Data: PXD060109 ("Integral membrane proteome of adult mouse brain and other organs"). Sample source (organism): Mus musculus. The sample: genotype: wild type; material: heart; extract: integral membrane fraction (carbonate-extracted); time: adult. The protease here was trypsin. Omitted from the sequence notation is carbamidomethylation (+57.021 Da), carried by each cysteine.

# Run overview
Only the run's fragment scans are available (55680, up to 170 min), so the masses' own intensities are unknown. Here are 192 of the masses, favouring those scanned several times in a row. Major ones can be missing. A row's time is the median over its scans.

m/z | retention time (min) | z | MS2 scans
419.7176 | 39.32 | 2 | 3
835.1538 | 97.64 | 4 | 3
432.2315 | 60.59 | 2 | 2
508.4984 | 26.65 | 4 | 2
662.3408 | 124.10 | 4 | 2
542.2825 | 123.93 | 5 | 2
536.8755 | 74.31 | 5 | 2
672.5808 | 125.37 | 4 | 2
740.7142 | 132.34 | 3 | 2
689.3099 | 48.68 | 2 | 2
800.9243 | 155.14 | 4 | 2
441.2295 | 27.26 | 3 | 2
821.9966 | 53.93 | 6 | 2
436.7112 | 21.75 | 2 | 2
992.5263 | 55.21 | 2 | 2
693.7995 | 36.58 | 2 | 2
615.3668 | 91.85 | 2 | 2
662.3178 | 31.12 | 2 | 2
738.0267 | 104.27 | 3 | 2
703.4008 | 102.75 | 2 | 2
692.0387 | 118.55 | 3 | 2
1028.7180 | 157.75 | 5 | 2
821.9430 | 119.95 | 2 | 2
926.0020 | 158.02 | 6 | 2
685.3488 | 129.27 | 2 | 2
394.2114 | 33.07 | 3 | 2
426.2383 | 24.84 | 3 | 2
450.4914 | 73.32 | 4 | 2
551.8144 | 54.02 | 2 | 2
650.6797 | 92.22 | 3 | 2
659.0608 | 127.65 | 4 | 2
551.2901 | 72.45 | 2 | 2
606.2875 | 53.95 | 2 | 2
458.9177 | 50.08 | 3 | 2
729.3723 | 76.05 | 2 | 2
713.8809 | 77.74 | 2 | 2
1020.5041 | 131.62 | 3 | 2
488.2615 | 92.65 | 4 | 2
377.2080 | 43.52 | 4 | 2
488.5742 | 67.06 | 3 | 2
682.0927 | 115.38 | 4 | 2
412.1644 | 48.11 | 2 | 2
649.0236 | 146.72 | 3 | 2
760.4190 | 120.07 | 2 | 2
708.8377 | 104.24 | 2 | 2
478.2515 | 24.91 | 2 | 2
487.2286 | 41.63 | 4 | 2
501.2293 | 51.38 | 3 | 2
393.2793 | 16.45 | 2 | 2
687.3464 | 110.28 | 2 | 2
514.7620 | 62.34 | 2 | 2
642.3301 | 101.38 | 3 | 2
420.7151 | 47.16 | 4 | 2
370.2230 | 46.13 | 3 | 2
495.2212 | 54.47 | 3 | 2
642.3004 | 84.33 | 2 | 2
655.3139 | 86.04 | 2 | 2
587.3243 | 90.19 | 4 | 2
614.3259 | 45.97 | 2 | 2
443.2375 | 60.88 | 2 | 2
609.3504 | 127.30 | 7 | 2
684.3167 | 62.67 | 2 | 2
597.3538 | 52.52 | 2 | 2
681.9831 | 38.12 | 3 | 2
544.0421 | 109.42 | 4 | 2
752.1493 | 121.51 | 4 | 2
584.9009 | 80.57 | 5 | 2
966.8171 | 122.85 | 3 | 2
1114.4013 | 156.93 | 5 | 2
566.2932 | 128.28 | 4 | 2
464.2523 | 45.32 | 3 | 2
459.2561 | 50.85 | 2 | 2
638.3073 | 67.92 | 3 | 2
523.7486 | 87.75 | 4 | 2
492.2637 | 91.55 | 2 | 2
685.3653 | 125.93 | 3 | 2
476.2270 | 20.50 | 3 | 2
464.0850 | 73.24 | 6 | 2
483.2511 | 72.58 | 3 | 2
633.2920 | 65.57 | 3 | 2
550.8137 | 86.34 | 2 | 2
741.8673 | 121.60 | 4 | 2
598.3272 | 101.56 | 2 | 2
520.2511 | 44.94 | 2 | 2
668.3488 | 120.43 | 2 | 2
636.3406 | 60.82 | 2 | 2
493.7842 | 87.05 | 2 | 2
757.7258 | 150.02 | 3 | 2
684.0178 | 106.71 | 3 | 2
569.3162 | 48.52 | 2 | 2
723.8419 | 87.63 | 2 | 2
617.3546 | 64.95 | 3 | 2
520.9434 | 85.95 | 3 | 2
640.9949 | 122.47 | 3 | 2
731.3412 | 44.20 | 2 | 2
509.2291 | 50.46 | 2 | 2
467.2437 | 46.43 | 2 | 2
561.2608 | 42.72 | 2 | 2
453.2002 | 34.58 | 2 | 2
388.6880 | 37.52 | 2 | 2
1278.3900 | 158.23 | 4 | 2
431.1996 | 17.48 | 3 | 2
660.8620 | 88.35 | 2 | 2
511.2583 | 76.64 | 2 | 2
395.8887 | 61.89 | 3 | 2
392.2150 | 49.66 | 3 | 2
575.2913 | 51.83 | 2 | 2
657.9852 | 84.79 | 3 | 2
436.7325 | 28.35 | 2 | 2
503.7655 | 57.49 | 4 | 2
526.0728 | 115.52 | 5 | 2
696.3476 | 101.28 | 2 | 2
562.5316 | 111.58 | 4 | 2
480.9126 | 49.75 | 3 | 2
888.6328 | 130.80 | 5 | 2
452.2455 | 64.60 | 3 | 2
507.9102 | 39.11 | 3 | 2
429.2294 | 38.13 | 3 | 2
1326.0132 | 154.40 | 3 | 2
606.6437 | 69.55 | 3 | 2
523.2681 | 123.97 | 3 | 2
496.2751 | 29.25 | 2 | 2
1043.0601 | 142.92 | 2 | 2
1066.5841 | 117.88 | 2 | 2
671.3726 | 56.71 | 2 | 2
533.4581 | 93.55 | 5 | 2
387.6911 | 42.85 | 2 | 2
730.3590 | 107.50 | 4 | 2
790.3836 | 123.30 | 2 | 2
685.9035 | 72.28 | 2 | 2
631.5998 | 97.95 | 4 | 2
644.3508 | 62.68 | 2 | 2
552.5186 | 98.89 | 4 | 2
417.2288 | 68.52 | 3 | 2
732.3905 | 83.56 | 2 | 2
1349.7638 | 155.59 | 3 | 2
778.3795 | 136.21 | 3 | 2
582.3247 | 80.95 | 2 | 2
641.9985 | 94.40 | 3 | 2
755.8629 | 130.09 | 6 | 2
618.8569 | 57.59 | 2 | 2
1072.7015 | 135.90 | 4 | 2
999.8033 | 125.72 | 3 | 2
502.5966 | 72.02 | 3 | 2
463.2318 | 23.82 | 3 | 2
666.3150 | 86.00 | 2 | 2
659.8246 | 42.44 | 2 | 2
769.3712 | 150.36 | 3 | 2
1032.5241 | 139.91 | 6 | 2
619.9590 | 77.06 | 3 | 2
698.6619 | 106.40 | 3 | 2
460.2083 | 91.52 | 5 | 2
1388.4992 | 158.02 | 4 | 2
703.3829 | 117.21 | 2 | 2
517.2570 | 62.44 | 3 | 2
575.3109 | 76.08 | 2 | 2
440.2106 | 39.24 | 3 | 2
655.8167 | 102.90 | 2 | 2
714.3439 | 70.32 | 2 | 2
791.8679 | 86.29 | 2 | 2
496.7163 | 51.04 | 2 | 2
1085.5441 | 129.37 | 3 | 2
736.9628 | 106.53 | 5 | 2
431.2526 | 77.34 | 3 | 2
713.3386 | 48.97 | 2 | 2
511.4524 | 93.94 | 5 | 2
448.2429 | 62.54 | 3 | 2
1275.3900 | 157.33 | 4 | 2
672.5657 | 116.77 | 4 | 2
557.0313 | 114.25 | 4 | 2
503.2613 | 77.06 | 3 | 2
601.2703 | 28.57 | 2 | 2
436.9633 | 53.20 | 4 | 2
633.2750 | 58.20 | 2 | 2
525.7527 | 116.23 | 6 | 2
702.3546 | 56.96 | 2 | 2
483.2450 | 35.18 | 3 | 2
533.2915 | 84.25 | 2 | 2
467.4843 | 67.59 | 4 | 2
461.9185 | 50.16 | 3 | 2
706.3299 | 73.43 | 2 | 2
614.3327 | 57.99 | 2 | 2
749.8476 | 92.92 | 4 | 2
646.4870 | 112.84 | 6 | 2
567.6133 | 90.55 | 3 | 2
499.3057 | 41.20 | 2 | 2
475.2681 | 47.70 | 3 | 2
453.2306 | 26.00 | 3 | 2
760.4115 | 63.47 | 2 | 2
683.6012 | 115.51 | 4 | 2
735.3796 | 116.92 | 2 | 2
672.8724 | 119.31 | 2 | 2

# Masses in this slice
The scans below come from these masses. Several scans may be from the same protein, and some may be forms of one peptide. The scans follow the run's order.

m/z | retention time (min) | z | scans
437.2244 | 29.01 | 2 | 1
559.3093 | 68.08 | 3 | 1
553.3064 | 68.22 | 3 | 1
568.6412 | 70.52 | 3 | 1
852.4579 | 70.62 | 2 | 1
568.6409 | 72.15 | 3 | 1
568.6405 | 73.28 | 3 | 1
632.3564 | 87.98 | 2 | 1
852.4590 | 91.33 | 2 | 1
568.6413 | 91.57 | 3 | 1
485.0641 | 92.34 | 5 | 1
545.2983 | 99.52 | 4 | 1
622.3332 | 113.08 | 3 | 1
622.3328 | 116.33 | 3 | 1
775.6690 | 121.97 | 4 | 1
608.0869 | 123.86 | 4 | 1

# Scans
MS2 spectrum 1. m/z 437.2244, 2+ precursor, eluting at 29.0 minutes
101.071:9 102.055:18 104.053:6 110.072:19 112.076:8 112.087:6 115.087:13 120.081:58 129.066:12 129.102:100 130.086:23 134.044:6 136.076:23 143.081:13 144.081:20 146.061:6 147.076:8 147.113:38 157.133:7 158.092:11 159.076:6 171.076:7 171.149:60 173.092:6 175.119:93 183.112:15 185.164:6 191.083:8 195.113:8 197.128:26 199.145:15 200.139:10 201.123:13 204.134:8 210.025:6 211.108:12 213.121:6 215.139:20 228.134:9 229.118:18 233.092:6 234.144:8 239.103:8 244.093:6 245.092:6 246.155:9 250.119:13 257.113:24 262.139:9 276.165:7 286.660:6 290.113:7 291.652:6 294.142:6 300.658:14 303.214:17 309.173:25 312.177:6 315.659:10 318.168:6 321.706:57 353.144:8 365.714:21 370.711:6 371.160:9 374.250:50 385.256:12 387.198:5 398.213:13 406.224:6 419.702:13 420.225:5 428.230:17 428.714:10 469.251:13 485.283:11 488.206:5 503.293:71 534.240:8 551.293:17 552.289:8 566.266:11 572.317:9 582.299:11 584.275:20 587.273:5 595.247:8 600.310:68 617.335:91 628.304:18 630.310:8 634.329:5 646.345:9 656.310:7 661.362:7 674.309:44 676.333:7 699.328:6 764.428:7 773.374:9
Best hit: (+27.99)-DLNEAKR
Estimated probability: 85%
Other contenders: anything else 15%
Source protein: NADH dehydrogenase [ubiquinone] 1 alpha subcomplex subunit 6 (Ndufa6, Q9CQZ5)
Fragment ions:
175.119 → y1
303.214 → y2
374.250 → y3
503.293 → y4
617.335 → y5
309.173 → y5^2
365.714 → y6^2
257.113 → b2
371.160 → b3
699.328 → b6
158.092 → y1-NH3
485.283 → y4-H2O
600.310 → y5-NH3
300.658 → y5-NH3^2
239.103 → b2-H2O
353.144 → b3-H2O
229.118 → a2
428.714 → precursor-NH3^2
102.055 → immonium E
112.087 → immonium R-NH3

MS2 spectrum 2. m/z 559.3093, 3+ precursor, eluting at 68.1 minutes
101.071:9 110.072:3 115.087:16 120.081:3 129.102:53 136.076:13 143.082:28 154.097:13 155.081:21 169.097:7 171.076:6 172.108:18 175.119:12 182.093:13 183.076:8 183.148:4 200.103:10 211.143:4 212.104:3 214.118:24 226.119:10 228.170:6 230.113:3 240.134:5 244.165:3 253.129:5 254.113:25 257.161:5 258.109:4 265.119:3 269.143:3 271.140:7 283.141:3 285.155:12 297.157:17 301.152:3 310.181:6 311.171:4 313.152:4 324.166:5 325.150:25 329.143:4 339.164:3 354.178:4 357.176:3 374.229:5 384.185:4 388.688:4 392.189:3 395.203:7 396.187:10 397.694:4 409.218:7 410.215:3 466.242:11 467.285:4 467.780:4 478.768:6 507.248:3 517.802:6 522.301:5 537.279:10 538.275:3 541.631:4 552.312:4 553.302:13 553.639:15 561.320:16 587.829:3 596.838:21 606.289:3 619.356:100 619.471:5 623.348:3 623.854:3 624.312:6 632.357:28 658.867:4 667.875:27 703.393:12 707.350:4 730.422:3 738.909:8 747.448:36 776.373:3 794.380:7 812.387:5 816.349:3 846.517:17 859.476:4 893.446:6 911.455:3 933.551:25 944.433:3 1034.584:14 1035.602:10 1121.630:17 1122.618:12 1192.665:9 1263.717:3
Best hit: QAAAAAASTSVKPIFSR
Estimated probability: 99%
Source protein: NADH dehydrogenase [ubiquinone] 1 alpha subcomplex subunit 6 (Ndufa6, Q9CQZ5)
Fragment ions:
175.119 → y1
409.218 → y3
522.301 → y4
619.356 → y5
310.181 → y5^2
747.448 → y6
374.229 → y6^2
846.517 → y7
933.551 → y8
517.802 → y9^2
1121.630 → y10
561.320 → y10^2
1192.665 → y11
596.838 → y11^2
632.357 → y12^2
667.875 → y13^2
703.393 → y14^2
738.909 → y15^2
200.103 → b2
271.140 → b3
392.189 → y3-NH3
730.422 → y6-NH3
552.312 → y10-H2O^2
587.829 → y11-H2O^2
623.348 → y12-H2O^2
658.867 → y13-H2O^2
182.093 → b2-H2O
183.076 → b2-NH3
253.129 → b3-H2O
254.113 → b3-NH3
324.166 → b4-H2O
325.150 → b4-NH3
395.203 → b5-H2O
396.187 → b5-NH3
466.242 → b6-H2O
537.279 → b7-H2O
624.312 → b8-H2O
812.387 → b10-H2O
911.455 → b11-H2O
101.071 → a1
172.108 → a2
553.302 → precursor-H2O^3
553.639 → precursor-NH3^3
115.087 → int. AA-CO
143.082 → int. AA
183.148 → int. PI-CO
211.143 → int. PI
212.104 → int. AAS-H2O
214.118 → int. AAA
228.170 → int. VK
230.113 → int. AAS
285.155 → int. AAAA
301.152 → int. AAAS
120.081 → immonium F
623.854 → y12-H2O^2 isotope

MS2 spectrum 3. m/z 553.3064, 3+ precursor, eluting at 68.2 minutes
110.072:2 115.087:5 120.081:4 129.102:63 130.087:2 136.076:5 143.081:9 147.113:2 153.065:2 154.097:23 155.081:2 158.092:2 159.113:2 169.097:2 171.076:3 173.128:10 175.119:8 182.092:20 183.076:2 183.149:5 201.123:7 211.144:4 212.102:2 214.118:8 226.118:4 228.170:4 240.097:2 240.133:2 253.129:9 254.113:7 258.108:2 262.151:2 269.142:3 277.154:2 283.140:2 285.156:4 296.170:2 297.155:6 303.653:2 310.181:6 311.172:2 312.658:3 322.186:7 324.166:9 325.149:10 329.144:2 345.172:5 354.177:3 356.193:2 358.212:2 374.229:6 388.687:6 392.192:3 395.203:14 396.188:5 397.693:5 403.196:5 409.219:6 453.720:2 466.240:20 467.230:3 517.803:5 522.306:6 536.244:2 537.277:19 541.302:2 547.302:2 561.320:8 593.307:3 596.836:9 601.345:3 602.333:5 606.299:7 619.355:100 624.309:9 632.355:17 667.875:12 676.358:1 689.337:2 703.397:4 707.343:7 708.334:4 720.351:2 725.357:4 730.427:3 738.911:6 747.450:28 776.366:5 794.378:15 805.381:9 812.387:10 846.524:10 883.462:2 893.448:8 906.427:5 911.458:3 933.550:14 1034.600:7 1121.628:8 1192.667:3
Best hit: not identified

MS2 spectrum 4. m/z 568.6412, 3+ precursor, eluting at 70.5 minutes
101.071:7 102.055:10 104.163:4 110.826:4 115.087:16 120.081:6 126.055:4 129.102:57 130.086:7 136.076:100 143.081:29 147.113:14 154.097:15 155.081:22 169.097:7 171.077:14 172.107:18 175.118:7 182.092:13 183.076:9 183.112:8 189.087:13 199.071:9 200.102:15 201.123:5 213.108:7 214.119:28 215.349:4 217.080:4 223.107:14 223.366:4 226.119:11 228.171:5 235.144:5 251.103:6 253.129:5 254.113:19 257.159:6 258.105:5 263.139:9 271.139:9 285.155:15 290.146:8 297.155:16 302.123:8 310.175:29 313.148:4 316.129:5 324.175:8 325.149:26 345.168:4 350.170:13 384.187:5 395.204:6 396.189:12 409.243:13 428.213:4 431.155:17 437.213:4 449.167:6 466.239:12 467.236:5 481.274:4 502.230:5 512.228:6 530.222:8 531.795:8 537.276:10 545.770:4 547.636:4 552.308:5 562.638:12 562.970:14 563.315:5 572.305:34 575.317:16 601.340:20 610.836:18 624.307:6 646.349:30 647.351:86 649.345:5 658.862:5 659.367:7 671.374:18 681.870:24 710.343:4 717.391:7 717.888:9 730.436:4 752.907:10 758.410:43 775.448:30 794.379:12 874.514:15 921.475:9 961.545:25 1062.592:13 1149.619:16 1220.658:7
Against scan 2, the neutral mass is about 28.00 Da heavier. Shared peaks include that scan's b2, b3 and y1. Shifted by that mass, divided by the ion's charge: that scan's y3 to 437.213, y5 to 647.351, y5^2 to 324.175, y6 to 775.448, y7 to 874.514.
Best hit: QAAAAAASTSVKPIFS(+27.99)R
Estimated probability: 90%
Source protein: NADH dehydrogenase [ubiquinone] 1 alpha subcomplex subunit 6 (Ndufa6, Q9CQZ5)
Fragment ions:
175.118 → y1
290.146 → y2
437.213 → y3
647.351 → y5
324.175 → y5^2
775.448 → y6
874.514 → y7
961.545 → y8
481.274 → y8^2
1062.592 → y9
531.795 → y9^2
1149.619 → y10
575.317 → y10^2
1220.658 → y11
610.836 → y11^2
646.349 → y12^2
681.870 → y13^2
717.391 → y14^2
752.907 → y15^2
200.102 → b2
271.139 → b3
758.410 → y6-NH3
182.092 → b2-H2O
183.076 → b2-NH3
253.129 → b3-H2O
254.113 → b3-NH3
325.149 → b4-NH3
395.204 → b5-H2O
396.189 → b5-NH3
466.239 → b6-H2O
537.276 → b7-H2O
624.307 → b8-H2O
101.071 → a1
172.107 → a2
562.638 → precursor-H2O^3
562.970 → precursor-NH3^3
115.087 → int. AA-CO
143.081 → int. AA
171.077 → int. ST-H2O
189.087 → int. ST
214.119 → int. AAA
228.171 → int. VK
285.155 → int. AAAA
120.081 → immonium F
717.888 → y14^2 isotope

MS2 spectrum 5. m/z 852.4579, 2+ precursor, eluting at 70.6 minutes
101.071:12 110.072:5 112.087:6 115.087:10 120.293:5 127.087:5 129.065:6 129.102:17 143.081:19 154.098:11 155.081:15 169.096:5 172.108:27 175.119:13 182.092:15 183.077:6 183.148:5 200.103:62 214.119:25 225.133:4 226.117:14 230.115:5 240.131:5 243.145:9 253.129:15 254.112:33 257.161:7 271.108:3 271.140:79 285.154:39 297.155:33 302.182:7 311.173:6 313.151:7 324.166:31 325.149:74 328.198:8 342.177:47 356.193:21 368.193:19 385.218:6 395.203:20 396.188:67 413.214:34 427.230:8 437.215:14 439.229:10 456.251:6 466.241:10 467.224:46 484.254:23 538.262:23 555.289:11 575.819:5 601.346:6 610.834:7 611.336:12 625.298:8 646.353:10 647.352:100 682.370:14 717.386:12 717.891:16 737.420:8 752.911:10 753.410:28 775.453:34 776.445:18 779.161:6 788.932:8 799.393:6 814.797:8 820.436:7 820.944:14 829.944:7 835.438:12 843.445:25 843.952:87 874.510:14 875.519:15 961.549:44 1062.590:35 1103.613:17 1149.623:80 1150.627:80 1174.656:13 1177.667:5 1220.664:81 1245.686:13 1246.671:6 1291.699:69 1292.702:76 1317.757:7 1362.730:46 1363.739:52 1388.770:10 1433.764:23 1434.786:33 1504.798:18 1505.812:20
The same neutral mass as scan 4, in a different charge state and at about the same time. The peaks in common include scan 4's y8, y9, y10, y11, y11^2, y12^2, y14^2 and y15^2.
Best hit: QAAAAAASTSVKPIFS(+27.99)R
Estimated probability: 85%
Other contenders: anything else 15%
Source protein: NADH dehydrogenase [ubiquinone] 1 alpha subcomplex subunit 6 (Ndufa6, Q9CQZ5)
Fragment ions:
175.119 → y1
437.215 → y3
647.352 → y5
775.453 → y6
874.510 → y7
961.549 → y8
1062.590 → y9
1149.623 → y10
1220.664 → y11
610.834 → y11^2
1291.699 → y12
646.353 → y12^2
1362.730 → y13
1433.764 → y14
717.386 → y14^2
1504.798 → y15
752.911 → y15^2
200.103 → b2
271.140 → b3
342.177 → b4
413.214 → b5
484.254 → b6
555.289 → b7
182.092 → b2-H2O
183.077 → b2-NH3
253.129 → b3-H2O
254.112 → b3-NH3
324.166 → b4-H2O
325.149 → b4-NH3
395.203 → b5-H2O
396.188 → b5-NH3
466.241 → b6-H2O
467.224 → b6-NH3
538.262 → b7-NH3
625.298 → b8-NH3
101.071 → a1
172.108 → a2
243.145 → a3
385.218 → a5
843.445 → precursor-H2O^2
843.952 → precursor-NH3^2
115.087 → int. AA-CO
143.081 → int. AA
214.119 → int. AAA
230.115 → int. AAS
285.154 → int. AAAA
112.087 → immonium R-NH3
717.891 → y14^2 isotope
875.519 → y7 isotope
1150.627 → y10 isotope
1292.702 → y12 isotope
1363.739 → y13 isotope
1505.812 → y15 isotope

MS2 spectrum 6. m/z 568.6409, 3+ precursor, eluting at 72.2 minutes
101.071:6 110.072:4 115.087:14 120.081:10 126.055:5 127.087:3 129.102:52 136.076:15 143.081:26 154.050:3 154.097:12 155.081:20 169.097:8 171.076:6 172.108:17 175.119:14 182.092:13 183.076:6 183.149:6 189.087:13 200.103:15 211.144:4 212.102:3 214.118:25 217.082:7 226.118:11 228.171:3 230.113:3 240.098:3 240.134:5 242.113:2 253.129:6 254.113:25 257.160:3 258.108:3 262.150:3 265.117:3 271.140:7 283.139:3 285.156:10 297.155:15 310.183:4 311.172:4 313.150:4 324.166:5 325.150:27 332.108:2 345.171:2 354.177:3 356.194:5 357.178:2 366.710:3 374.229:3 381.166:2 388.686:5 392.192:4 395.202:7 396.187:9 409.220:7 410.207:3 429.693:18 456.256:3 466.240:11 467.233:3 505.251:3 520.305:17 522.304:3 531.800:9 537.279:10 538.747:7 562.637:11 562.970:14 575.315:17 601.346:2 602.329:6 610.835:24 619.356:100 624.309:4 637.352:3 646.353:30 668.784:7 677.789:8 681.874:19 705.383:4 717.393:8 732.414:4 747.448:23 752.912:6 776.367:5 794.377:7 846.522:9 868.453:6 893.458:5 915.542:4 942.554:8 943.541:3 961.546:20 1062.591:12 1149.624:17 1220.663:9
The same neutral mass as scan 5, at another charge, but 2 min later. A modification may sit on another residue here, which would move the fragments between the two sites. The peaks in common include that scan's y8, y9, y10, y11, y11^2, y12^2, y14^2 and y15^2.
Best hit: QAAAAAASTS(+27.99)VKPIFSR
Estimated probability: 90%
Source protein: NADH dehydrogenase [ubiquinone] 1 alpha subcomplex subunit 6 (Ndufa6, Q9CQZ5)
Fragment ions:
175.119 → y1
262.150 → y2
409.220 → y3
522.304 → y4
619.356 → y5
310.183 → y5^2
747.448 → y6
374.229 → y6^2
846.522 → y7
961.546 → y8
1062.591 → y9
531.800 → y9^2
1149.624 → y10
575.315 → y10^2
1220.663 → y11
610.835 → y11^2
646.353 → y12^2
681.874 → y13^2
717.393 → y14^2
752.912 → y15^2
200.103 → b2
271.140 → b3
392.192 → y3-NH3
601.346 → y5-H2O
602.329 → y5-NH3
943.541 → y8-H2O
637.352 → y12-H2O^2
182.092 → b2-H2O
183.076 → b2-NH3
253.129 → b3-H2O
254.113 → b3-NH3
324.166 → b4-H2O
325.150 → b4-NH3
395.202 → b5-H2O
396.187 → b5-NH3
466.240 → b6-H2O
537.279 → b7-H2O
624.309 → b8-H2O
101.071 → a1
172.108 → a2
562.637 → precursor-H2O^3
562.970 → precursor-NH3^3
115.087 → int. AA-CO
143.081 → int. AA
171.076 → int. ST-H2O
183.149 → int. PI-CO
189.087 → int. ST
211.144 → int. PI
212.102 → int. AAS-H2O
214.118 → int. AAA
217.082 → int. TS(+27.99)
228.171 → int. VK
230.113 → int. AAS
285.156 → int. AAAA
120.081 → immonium F

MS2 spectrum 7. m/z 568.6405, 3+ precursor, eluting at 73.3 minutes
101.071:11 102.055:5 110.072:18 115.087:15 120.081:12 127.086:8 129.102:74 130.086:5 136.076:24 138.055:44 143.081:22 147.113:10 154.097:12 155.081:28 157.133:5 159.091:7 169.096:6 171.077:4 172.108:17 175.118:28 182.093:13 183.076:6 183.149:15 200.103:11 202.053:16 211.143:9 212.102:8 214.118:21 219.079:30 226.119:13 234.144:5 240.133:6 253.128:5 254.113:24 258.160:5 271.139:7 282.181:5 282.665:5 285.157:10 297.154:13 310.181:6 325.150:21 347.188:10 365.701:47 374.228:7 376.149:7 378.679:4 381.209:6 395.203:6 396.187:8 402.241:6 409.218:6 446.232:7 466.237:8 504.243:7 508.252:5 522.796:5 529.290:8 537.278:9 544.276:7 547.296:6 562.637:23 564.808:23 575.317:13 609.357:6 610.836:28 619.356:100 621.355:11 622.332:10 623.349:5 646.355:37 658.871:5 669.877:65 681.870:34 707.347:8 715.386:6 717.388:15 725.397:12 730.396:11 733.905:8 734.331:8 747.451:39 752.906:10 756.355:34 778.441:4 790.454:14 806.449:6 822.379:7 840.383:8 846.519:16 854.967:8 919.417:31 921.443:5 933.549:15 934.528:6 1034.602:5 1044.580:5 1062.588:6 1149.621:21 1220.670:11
The same precursor as scan 6. A modification may sit on another residue here, which would move the fragments between the two sites. Shared peaks include that scan's y10, y10^2, y11, y11^2, y12^2, y13^2, y14^2 and y15^2.
Best hit: QAAAAAAST(+27.99)SVKPIFSR
Estimated probability: 50%
Other contenders: QAAAAAAS(+27.99)TSVKPIFSR 35%; anything else 15%
Source protein: NADH dehydrogenase [ubiquinone] 1 alpha subcomplex subunit 6 (Ndufa6, Q9CQZ5)
Fragment ions for the first candidate:
175.118 → y1
409.218 → y3
619.356 → y5
310.181 → y5^2
747.451 → y6
374.228 → y6^2
846.519 → y7
933.549 → y8
1062.588 → y9
1149.621 → y10
575.317 → y10^2
1220.670 → y11
610.836 → y11^2
646.355 → y12^2
681.870 → y13^2
717.388 → y14^2
752.906 → y15^2
200.103 → b2
271.139 → b3
1044.580 → y9-H2O
522.796 → y9-H2O^2
182.093 → b2-H2O
183.076 → b2-NH3
253.128 → b3-H2O
254.113 → b3-NH3
325.150 → b4-NH3
395.203 → b5-H2O
396.187 → b5-NH3
466.237 → b6-H2O
537.278 → b7-H2O
840.383 → b10-H2O
101.071 → a1
172.108 → a2
562.637 → precursor-H2O^3
115.087 → int. AA-CO
143.081 → int. AA
183.149 → int. PI-CO
211.143 → int. PI
214.118 → int. AAA
285.157 → int. AAAA
120.081 → immonium F

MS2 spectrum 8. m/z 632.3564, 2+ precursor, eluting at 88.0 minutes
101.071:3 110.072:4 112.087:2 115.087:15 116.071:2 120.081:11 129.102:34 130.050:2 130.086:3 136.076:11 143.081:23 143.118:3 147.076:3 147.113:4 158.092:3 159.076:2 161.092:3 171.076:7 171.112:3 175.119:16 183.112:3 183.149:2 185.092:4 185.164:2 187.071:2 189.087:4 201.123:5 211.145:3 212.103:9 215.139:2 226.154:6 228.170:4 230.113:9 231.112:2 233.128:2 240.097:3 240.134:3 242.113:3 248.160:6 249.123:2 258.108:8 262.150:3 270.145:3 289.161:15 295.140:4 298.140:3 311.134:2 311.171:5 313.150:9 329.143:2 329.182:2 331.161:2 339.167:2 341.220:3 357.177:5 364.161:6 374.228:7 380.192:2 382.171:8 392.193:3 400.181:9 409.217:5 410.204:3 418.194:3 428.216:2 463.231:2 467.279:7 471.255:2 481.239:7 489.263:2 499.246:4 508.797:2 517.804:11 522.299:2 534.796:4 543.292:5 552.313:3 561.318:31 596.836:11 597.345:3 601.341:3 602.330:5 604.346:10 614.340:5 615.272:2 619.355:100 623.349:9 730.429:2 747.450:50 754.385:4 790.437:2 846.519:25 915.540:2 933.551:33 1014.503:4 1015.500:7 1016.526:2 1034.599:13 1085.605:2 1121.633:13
Relative to scan 2, the neutral mass is about 412.21 Da lighter. Recurring here: scan 2's y6, y6^2, y7, y8, y9^2, y10, y10^2 and y11^2.
Best hit: AASTSVKPIFSR
Estimated probability: 99%
Source protein: NADH dehydrogenase [ubiquinone] 1 alpha subcomplex subunit 6 (Ndufa6, Q9CQZ5)
Fragment ions:
175.119 → y1
262.150 → y2
409.217 → y3
522.299 → y4
619.355 → y5
747.450 → y6
374.228 → y6^2
846.519 → y7
933.551 → y8
467.279 → y8^2
1034.599 → y9
517.804 → y9^2
1121.633 → y10
561.318 → y10^2
596.836 → y11^2
143.081 → b2
230.113 → b3
331.161 → b4
418.194 → b5
158.092 → y1-NH3
392.193 → y3-NH3
601.341 → y5-H2O
602.330 → y5-NH3
730.429 → y6-NH3
915.540 → y8-H2O
508.797 → y9-H2O^2
552.313 → y10-H2O^2
212.103 → b3-H2O
313.150 → b4-H2O
400.181 → b5-H2O
499.246 → b6-H2O
115.087 → a2
623.349 → precursor-H2O^2
159.076 → int. AS
161.092 → int. ST-CO
171.076 → int. ST-H2O
183.149 → int. PI-CO
189.087 → int. ST
211.145 → int. PI
226.154 → int. KP
228.170 → int. VK
112.087 → immonium R-NH3
120.081 → immonium F

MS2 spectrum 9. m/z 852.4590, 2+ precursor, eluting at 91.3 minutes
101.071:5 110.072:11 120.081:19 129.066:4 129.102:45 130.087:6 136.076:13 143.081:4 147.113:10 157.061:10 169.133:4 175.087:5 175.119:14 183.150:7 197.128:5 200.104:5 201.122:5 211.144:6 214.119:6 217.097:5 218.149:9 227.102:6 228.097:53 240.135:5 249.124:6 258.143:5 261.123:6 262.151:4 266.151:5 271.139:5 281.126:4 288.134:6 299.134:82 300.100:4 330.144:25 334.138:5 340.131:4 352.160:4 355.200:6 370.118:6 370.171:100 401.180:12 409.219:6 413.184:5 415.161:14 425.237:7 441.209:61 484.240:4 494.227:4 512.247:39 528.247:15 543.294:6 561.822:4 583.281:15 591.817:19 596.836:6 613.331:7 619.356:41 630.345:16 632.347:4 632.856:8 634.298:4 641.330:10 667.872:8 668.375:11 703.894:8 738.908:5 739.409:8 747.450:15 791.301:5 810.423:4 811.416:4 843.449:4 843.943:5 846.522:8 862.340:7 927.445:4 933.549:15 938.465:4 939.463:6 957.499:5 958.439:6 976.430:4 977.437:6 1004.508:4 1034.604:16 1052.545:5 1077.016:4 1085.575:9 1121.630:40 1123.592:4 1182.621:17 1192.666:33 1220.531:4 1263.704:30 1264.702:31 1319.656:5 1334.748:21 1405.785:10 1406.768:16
The same neutral mass as scan 6, at another charge, but 19 min later. A modification may sit on another residue here, which would move the fragments between the two sites. The peaks in common include that scan's y1, y2, y3, y5, y6 and y7.
Best hit: (+27.99)-QAAAAAASTSVKPIFSR
Estimated probability: 90%
Source protein: NADH dehydrogenase [ubiquinone] 1 alpha subcomplex subunit 6 (Ndufa6, Q9CQZ5)
Fragment ions:
175.119 → y1
262.151 → y2
409.219 → y3
619.356 → y5
747.450 → y6
846.522 → y7
933.549 → y8
1034.604 → y9
1121.630 → y10
1192.666 → y11
596.836 → y11^2
1263.704 → y12
632.347 → y12^2
1334.748 → y13
667.872 → y13^2
1405.785 → y14
738.908 → y15^2
157.061 → b1
228.097 → b2
299.134 → b3
370.171 → b4
441.209 → b5
512.247 → b6
583.281 → b7
1182.621 → b13
591.817 → b13^2
281.126 → b3-H2O
352.160 → b4-H2O
939.463 → b11-H2O
129.066 → a1
200.104 → a2
271.139 → a3
843.449 → precursor-H2O^2
843.943 → precursor-NH3^2
143.081 → int. AA
183.150 → int. PI-CO
211.144 → int. PI
214.119 → int. AAA
101.071 → immonium Q
120.081 → immonium F
668.375 → y13^2 isotope
739.409 → y15^2 isotope
1264.702 → y12 isotope

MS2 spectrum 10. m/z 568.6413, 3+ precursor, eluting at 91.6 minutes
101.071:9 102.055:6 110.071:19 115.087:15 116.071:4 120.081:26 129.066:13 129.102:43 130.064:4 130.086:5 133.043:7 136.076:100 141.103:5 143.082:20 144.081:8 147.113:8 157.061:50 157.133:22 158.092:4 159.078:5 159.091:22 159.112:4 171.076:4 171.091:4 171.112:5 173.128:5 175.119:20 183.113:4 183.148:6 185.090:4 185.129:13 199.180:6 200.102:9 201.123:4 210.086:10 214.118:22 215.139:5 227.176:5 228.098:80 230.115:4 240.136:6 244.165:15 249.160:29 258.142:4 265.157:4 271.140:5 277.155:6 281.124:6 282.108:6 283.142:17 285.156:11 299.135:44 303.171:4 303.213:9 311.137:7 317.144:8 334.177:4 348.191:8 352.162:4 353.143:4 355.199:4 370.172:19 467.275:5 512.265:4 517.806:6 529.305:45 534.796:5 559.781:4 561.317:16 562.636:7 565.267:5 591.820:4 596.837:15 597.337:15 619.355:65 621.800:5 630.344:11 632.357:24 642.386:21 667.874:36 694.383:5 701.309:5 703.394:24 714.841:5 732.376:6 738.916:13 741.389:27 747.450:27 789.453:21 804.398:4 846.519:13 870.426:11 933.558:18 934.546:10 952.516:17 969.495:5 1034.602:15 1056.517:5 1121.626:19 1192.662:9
The same precursor as scan 6, but 19 min later. A modification may sit on another residue here, which would move the fragments between the two sites. Shared peaks include that scan's y1, y5, y6 and y7.
Best hit: (+27.99)-QAAAAAASTSVKPIFSR
Estimated probability: 85%
Other contenders: anything else 15%
Source protein: NADH dehydrogenase [ubiquinone] 1 alpha subcomplex subunit 6 (Ndufa6, Q9CQZ5)
Fragment ions:
175.119 → y1
619.355 → y5
747.450 → y6
846.519 → y7
933.558 → y8
467.275 → y8^2
1034.602 → y9
517.806 → y9^2
1121.626 → y10
561.317 → y10^2
1192.662 → y11
596.837 → y11^2
632.357 → y12^2
667.874 → y13^2
703.394 → y14^2
738.916 → y15^2
157.061 → b1
228.098 → b2
299.135 → b3
370.172 → b4
158.092 → y1-NH3
694.383 → y14-H2O^2
210.086 → b2-H2O
281.124 → b3-H2O
282.108 → b3-NH3
352.162 → b4-H2O
353.143 → b4-NH3
565.267 → b7-H2O
129.066 → a1
200.102 → a2
271.140 → a3
562.636 → precursor-H2O^3
115.087 → int. AA-CO
143.082 → int. AA
159.078 → int. AS
214.118 → int. AAA
230.115 → int. AAS
285.156 → int. AAAA
348.191 → int. IFS
101.071 → immonium Q
120.081 → immonium F
597.337 → y11^2 isotope

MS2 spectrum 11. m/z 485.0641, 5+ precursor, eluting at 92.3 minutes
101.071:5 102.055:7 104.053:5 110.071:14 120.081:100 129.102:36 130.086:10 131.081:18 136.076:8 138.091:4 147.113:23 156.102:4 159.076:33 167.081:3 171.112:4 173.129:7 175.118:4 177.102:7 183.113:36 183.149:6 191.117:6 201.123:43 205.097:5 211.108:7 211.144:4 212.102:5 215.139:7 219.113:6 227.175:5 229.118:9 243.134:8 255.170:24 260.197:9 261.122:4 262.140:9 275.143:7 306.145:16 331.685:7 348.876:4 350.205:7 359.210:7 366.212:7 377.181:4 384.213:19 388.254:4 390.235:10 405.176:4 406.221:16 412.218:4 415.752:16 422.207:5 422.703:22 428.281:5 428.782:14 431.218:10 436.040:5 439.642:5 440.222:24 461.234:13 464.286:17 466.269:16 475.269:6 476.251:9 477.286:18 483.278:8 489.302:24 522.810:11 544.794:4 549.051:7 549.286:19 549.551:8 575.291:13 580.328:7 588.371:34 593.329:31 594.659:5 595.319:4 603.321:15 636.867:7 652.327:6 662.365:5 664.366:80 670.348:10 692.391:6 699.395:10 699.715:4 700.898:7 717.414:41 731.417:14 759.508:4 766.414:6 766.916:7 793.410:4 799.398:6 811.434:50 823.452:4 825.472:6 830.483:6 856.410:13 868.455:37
Best hit: EVPNTVHLMQLDITVKQGRDK
Estimated probability: 99%
Source protein: NADH dehydrogenase [ubiquinone] 1 alpha subcomplex subunit 6 (Ndufa6, Q9CQZ5)
Fragment ions:
147.113 → y1
262.140 → y2
475.269 → y4
603.321 → y5
731.417 → y6
366.212 → y6^2
830.483 → y7
415.752 → y7^2
466.269 → y8^2
522.810 → y9^2
348.876 → y9^3
580.328 → y10^2
636.867 → y11^2
700.898 → y12^2
766.414 → y13^2
594.659 → y15^3
229.118 → b2
575.291 → b10^2
129.102 → y1-H2O
130.086 → y1-NH3
692.391 → y12-NH3^2
211.108 → b2-H2O
422.207 → b4-H2O
102.055 → a1
201.123 → a2
412.218 → int. VPNT
662.365 → int. PNTVHL
101.071 → immonium Q
104.053 → immonium M
110.071 → immonium H
766.916 → y13^2 isotope

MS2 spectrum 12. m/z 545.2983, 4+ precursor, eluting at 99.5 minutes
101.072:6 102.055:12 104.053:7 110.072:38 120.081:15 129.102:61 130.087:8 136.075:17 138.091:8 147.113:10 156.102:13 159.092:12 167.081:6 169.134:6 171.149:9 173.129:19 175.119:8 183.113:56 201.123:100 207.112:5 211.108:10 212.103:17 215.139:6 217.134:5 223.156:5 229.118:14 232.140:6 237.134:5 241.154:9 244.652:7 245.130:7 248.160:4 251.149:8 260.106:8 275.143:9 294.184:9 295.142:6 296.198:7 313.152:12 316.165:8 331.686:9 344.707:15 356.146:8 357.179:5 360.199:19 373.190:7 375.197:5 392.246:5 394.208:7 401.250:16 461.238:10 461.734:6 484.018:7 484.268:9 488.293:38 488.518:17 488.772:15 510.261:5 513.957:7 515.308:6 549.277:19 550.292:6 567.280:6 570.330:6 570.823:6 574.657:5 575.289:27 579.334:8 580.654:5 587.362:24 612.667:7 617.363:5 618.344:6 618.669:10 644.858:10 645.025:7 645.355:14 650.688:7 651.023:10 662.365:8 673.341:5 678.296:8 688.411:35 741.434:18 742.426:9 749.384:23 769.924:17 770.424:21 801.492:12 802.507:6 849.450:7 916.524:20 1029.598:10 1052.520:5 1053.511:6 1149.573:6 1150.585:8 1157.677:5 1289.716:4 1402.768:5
Compared with scan 11, this peptide measures about 243.12 Da lighter. Recurring here: scan 11's b2 and b10^2. Shifted by that mass, divided by the ion's charge: scan 11's y5 to 360.199 (y3 here), y6 to 488.293 (y4 here), y6^2 to 244.652 (y4^2 here), y7 to 587.362 (y5 here), y7^2 to 294.184 (y5^2 here).
Best hit: EVPNTVHLMQLDITVKQGR
Estimated probability: 99%
Source protein: NADH dehydrogenase [ubiquinone] 1 alpha subcomplex subunit 6 (Ndufa6, Q9CQZ5)
Fragment ions:
175.119 → y1
232.140 → y2
360.199 → y3
488.293 → y4
244.652 → y4^2
587.362 → y5
294.184 → y5^2
688.411 → y6
344.707 → y6^2
801.492 → y7
401.250 → y7^2
916.524 → y8
1029.598 → y9
515.308 → y9^2
1157.677 → y10
579.334 → y10^2
644.858 → y11^2
769.924 → y13^2
618.344 → y16^3
650.688 → y17^3
229.118 → b2
1149.573 → b10
575.289 → b10^2
570.330 → y5-NH3
392.246 → y7-H2O^2
570.823 → y10-NH3^2
211.108 → b2-H2O
102.055 → a1
201.123 → a2
212.103 → int. PN
215.139 → int. IT
223.156 → int. HL-CO
237.134 → int. VH
245.130 → int. LM
251.149 → int. HL
260.106 → int. MQ
295.142 → int. PNT-H2O
313.152 → int. PNT
357.179 → int. QLD
373.190 → int. LMQ
549.277 → int. PNTVH
662.365 → int. PNTVHL
101.072 → immonium Q
104.053 → immonium M
110.072 → immonium H
645.355 → y11^2 isotope
651.023 → y17^3 isotope
770.424 → y13^2 isotope
1150.585 → b10 isotope

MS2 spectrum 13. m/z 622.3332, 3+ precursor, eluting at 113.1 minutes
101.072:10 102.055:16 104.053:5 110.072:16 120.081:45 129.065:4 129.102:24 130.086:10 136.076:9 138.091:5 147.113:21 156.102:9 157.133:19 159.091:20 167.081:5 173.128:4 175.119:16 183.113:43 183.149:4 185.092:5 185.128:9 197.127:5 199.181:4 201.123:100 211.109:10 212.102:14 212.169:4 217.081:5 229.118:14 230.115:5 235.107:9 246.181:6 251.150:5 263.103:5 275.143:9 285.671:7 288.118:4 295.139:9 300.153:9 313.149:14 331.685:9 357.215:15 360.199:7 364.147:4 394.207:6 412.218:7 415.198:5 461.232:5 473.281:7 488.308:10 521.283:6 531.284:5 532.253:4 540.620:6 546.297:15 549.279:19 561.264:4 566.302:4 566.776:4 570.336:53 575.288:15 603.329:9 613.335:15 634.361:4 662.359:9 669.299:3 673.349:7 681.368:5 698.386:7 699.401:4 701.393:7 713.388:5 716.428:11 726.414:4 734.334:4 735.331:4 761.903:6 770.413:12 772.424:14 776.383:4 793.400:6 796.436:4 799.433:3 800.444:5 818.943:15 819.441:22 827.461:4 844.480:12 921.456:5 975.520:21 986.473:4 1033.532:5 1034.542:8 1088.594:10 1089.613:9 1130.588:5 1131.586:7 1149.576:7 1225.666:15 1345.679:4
Relative to scan 12, the neutral mass is about 313.19 Da lighter. Recurring here: that scan's b2, b10 and b10^2. Moved by the same mass, divided by the ion's charge: that scan's y7 to 488.308 (y4 here), y8 to 603.329 (y5 here), y9 to 716.428 (y6 here), y10 to 844.480 (y7 here), y13^2 to 613.335 (y10^2 here).
Best hit: EVPNTVHLMQLDIT(+27.99)VK
Estimated probability: 90%
Source protein: NADH dehydrogenase [ubiquinone] 1 alpha subcomplex subunit 6 (Ndufa6, Q9CQZ5)
Fragment ions:
147.113 → y1
246.181 → y2
488.308 → y4
603.329 → y5
716.428 → y6
844.480 → y7
975.520 → y8
1088.594 → y9
1225.666 → y10
613.335 → y10^2
713.388 → y12^2
770.413 → y13^2
818.943 → y14^2
546.297 → y14^3
229.118 → b2
1149.576 → b10
575.288 → b10^2
129.102 → y1-H2O
130.086 → y1-NH3
357.215 → y3-H2O
699.401 → y6-NH3
827.461 → y7-NH3
761.903 → y13-NH3^2
211.109 → b2-H2O
566.776 → b10-NH3^2
102.055 → a1
201.123 → a2
295.139 → int. PNT-H2O
313.149 → int. PNT
412.218 → int. VPNT
549.279 → int. PNTVH
662.359 → int. PNTVHL
101.072 → immonium Q
104.053 → immonium M
110.072 → immonium H
819.441 → y14^2 isotope

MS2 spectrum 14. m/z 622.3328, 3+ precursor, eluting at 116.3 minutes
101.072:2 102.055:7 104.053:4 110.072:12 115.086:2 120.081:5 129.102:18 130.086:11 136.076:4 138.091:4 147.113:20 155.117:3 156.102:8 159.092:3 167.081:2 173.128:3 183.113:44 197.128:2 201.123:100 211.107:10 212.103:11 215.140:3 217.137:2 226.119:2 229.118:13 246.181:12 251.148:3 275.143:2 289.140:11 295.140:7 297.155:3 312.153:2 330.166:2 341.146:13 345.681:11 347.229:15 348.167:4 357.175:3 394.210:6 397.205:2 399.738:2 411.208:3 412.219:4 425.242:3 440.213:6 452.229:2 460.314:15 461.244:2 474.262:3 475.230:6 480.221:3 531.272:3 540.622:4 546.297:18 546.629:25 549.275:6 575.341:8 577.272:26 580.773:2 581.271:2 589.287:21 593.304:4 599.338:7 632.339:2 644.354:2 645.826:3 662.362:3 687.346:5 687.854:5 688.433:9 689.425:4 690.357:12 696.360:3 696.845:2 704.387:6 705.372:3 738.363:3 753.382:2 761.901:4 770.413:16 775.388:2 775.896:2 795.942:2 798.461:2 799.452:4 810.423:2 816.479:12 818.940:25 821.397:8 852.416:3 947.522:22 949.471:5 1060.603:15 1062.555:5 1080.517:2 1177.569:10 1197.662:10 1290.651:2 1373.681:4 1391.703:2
Same precursor as scan 13, but 3 min later. A modification may sit on another residue here, which would move the fragments between the two sites. Shared peaks include that scan's b2, y1, y2, y13^2, y14^2 and y14^3.
Best hit: EVPNT(+27.99)VHLMQLDITVK
Estimated probability: 85%
Other contenders: anything else 15%
Source protein: NADH dehydrogenase [ubiquinone] 1 alpha subcomplex subunit 6 (Ndufa6, Q9CQZ5)
Fragment ions:
147.113 → y1
246.181 → y2
347.229 → y3
460.314 → y4
575.341 → y5
816.479 → y7
947.522 → y8
474.262 → y8^2
1060.603 → y9
1197.662 → y10
599.338 → y10^2
770.413 → y13^2
818.940 → y14^2
546.297 → y14^3
229.118 → b2
440.213 → b4
1177.569 → b10
589.287 → b10^2
1290.651 → b11
645.826 → b11^2
129.102 → y1-H2O
130.086 → y1-NH3
799.452 → y7-NH3
399.738 → y7-H2O^2
704.387 → y12-H2O^2
761.901 → y13-NH3^2
211.107 → b2-H2O
580.773 → b10-NH3^2
102.055 → a1
201.123 → a2
412.219 → a4
197.128 → int. VP
212.103 → int. PN
215.140 → int. IT
251.148 → int. HL
312.153 → int. DIT-H2O
330.166 → int. DIT
341.146 → int. PNT(+27.99)
357.175 → int. QLD
480.221 → int. NT(+27.99)VH
577.272 → int. PNT(+27.99)VH
690.357 → int. PNT(+27.99)VHL
101.072 → immonium Q
104.053 → immonium M
110.072 → immonium H
546.629 → y14^3 isotope
581.271 → b10-NH3^2 isotope

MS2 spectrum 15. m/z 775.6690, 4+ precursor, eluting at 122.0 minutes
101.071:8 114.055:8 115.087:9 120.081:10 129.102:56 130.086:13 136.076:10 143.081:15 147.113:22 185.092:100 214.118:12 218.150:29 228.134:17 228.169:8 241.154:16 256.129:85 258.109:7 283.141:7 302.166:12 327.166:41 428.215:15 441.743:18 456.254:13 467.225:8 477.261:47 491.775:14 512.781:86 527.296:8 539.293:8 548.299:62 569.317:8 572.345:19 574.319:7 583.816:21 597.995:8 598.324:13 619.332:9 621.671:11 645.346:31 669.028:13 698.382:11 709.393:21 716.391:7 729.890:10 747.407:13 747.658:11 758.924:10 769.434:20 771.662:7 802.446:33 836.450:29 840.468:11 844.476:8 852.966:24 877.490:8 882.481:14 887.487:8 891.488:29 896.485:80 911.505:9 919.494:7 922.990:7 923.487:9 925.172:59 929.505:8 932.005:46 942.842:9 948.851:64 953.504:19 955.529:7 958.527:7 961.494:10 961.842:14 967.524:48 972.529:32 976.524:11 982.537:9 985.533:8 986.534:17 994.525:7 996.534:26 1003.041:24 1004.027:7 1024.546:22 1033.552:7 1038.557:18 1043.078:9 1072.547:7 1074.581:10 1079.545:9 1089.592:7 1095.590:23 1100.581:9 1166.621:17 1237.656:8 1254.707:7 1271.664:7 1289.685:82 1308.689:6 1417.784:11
Best hit: (+42.01)-AAAATGLRQAAAAAASTSVKPIFSRDLNEAK
Estimated probability: 99%
Source protein: NADH dehydrogenase [ubiquinone] 1 alpha subcomplex subunit 6 (Ndufa6, Q9CQZ5)
Fragment ions:
147.113 → y1
218.150 → y2
574.319 → y5
1079.545 → y9
1289.685 → y11
645.346 → y11^2
1417.784 → y12
709.393 → y12^2
758.924 → y13^2
802.446 → y14^2
852.966 → y15^2
896.485 → y16^2
597.995 → y16^3
932.005 → y17^2
621.671 → y17^3
967.524 → y18^2
1003.041 → y19^2
669.028 → y19^3
1038.557 → y20^2
716.391 → y21^3
891.488 → y26^3
925.172 → y27^3
948.851 → y28^3
972.529 → y29^3
747.407 → y30^4
114.055 → b1
185.092 → b2
256.129 → b3
327.166 → b4
428.215 → b5
598.324 → b7
882.481 → b9
441.743 → b9^2
953.504 → b10
477.261 → b10^2
1024.546 → b11
512.781 → b11^2
1095.590 → b12
548.299 → b12^2
1166.621 → b13
583.816 → b13^2
1237.656 → b14
619.332 → b14^2
1308.689 → b15
129.102 → y1-H2O
130.086 → y1-NH3
1271.664 → y11-H2O
887.487 → y16-H2O^2
922.990 → y17-H2O^2
923.487 → y17-NH3^2
958.527 → y18-H2O^2
994.525 → y19-NH3^2
1100.581 → y22-H2O^2
467.225 → b6-H2O
539.293 → b12-H2O^2
228.134 → a3
115.087 → int. AA-CO
143.081 → int. AA
214.118 → int. AAA
228.169 → int. VK
101.071 → immonium Q
120.081 → immonium F
747.658 → y30^4 isotope

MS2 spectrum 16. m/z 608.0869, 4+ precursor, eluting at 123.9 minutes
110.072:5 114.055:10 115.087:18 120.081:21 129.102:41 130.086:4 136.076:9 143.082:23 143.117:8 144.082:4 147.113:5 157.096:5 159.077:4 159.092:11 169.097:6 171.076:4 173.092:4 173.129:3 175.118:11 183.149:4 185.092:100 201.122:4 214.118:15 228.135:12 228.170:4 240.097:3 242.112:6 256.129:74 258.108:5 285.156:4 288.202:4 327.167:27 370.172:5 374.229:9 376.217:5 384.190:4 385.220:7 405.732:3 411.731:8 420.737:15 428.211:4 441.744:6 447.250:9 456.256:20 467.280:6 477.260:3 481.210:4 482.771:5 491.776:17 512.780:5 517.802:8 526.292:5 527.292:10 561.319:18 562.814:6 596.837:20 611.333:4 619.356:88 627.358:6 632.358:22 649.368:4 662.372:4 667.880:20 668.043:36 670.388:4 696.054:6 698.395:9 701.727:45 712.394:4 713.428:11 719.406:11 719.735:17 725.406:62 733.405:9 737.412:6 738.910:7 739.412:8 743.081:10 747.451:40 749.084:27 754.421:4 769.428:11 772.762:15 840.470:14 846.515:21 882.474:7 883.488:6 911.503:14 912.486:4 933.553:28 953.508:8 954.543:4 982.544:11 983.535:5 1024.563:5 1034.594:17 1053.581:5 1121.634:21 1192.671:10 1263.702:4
Compared with scan 15, the neutral mass is about 670.33 Da lighter. The peaks in common include that scan's b4, b5, b9, b9^2, b10, b10^2, b11 and b11^2. Shifted by that mass, divided by the ion's charge: that scan's y11 to 619.356 (y5 here), y12 to 747.451 (y6 here), y12^2 to 374.229 (y6^2 here), y14^2 to 467.280 (y8^2 here), y15^2 to 517.802 (y9^2 here).
Best hit: (+42.01)-AAAATGLRQAAAAAASTSVKPIFSR
Estimated probability: 99%
Source protein: NADH dehydrogenase [ubiquinone] 1 alpha subcomplex subunit 6 (Ndufa6, Q9CQZ5)
Fragment ions:
175.118 → y1
619.356 → y5
747.451 → y6
374.229 → y6^2
846.515 → y7
933.553 → y8
467.280 → y8^2
1034.594 → y9
517.802 → y9^2
1121.634 → y10
561.319 → y10^2
1192.671 → y11
596.837 → y11^2
1263.702 → y12
632.358 → y12^2
667.880 → y13^2
738.910 → y15^2
611.333 → y18^3
668.043 → y20^3
701.727 → y21^3
725.406 → y22^3
749.084 → y23^3
772.762 → y24^3
114.055 → b1
185.092 → b2
256.129 → b3
327.167 → b4
428.211 → b5
754.421 → b8
882.474 → b9
441.744 → b9^2
953.508 → b10
477.260 → b10^2
1024.563 → b11
512.780 → b11^2
157.096 → a2
228.135 → a3
115.087 → int. AA-CO
143.082 → int. AA
159.077 → int. TG
173.092 → int. AT
214.118 → int. AAA
228.170 → int. VK
285.156 → int. AAAA
120.081 → immonium F
739.412 → y15^2 isotope

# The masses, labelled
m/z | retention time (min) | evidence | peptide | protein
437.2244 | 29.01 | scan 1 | (+27.99)-DLNEAKR | Ndufa6
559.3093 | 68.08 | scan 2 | QAAAAAASTSVKPIFSR | Ndufa6
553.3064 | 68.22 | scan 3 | unknown | -
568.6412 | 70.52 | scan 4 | QAAAAAASTSVKPIFS(+27.99)R | Ndufa6
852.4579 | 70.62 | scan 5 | QAAAAAASTSVKPIFS(+27.99)R | Ndufa6
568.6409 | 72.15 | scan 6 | QAAAAAASTS(+27.99)VKPIFSR | Ndufa6
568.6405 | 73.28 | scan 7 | QAAAAAAST(+27.99)SVKPIFSR (site uncertain) | Ndufa6
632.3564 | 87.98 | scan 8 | AASTSVKPIFSR | Ndufa6
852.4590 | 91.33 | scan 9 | (+27.99)-QAAAAAASTSVKPIFSR | Ndufa6
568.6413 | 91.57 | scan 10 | (+27.99)-QAAAAAASTSVKPIFSR | Ndufa6
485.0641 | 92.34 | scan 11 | EVPNTVHLMQLDITVKQGRDK | Ndufa6
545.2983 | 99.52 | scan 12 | EVPNTVHLMQLDITVKQGR | Ndufa6
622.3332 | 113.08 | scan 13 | EVPNTVHLMQLDIT(+27.99)VK | Ndufa6
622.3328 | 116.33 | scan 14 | EVPNT(+27.99)VHLMQLDITVK | Ndufa6
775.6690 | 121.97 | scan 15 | (+42.01)-AAAATGLRQAAAAAASTSVKPIFSRDLNEAK | Ndufa6
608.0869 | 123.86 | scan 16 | (+42.01)-AAAATGLRQAAAAAASTSVKPIFSR | Ndufa6

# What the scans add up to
- Scans 1, 2, 4, 5, 6, 7, 8, 9, 10, 11, 12, 13, 14, 15 and 16: 8 peptides of NADH dehydrogenase [ubiquinone] 1 alpha subcomplex subunit 6 (Ndufa6, Q9CQZ5). These scans cover residues 2-33 and 45-65 of its 131 residues.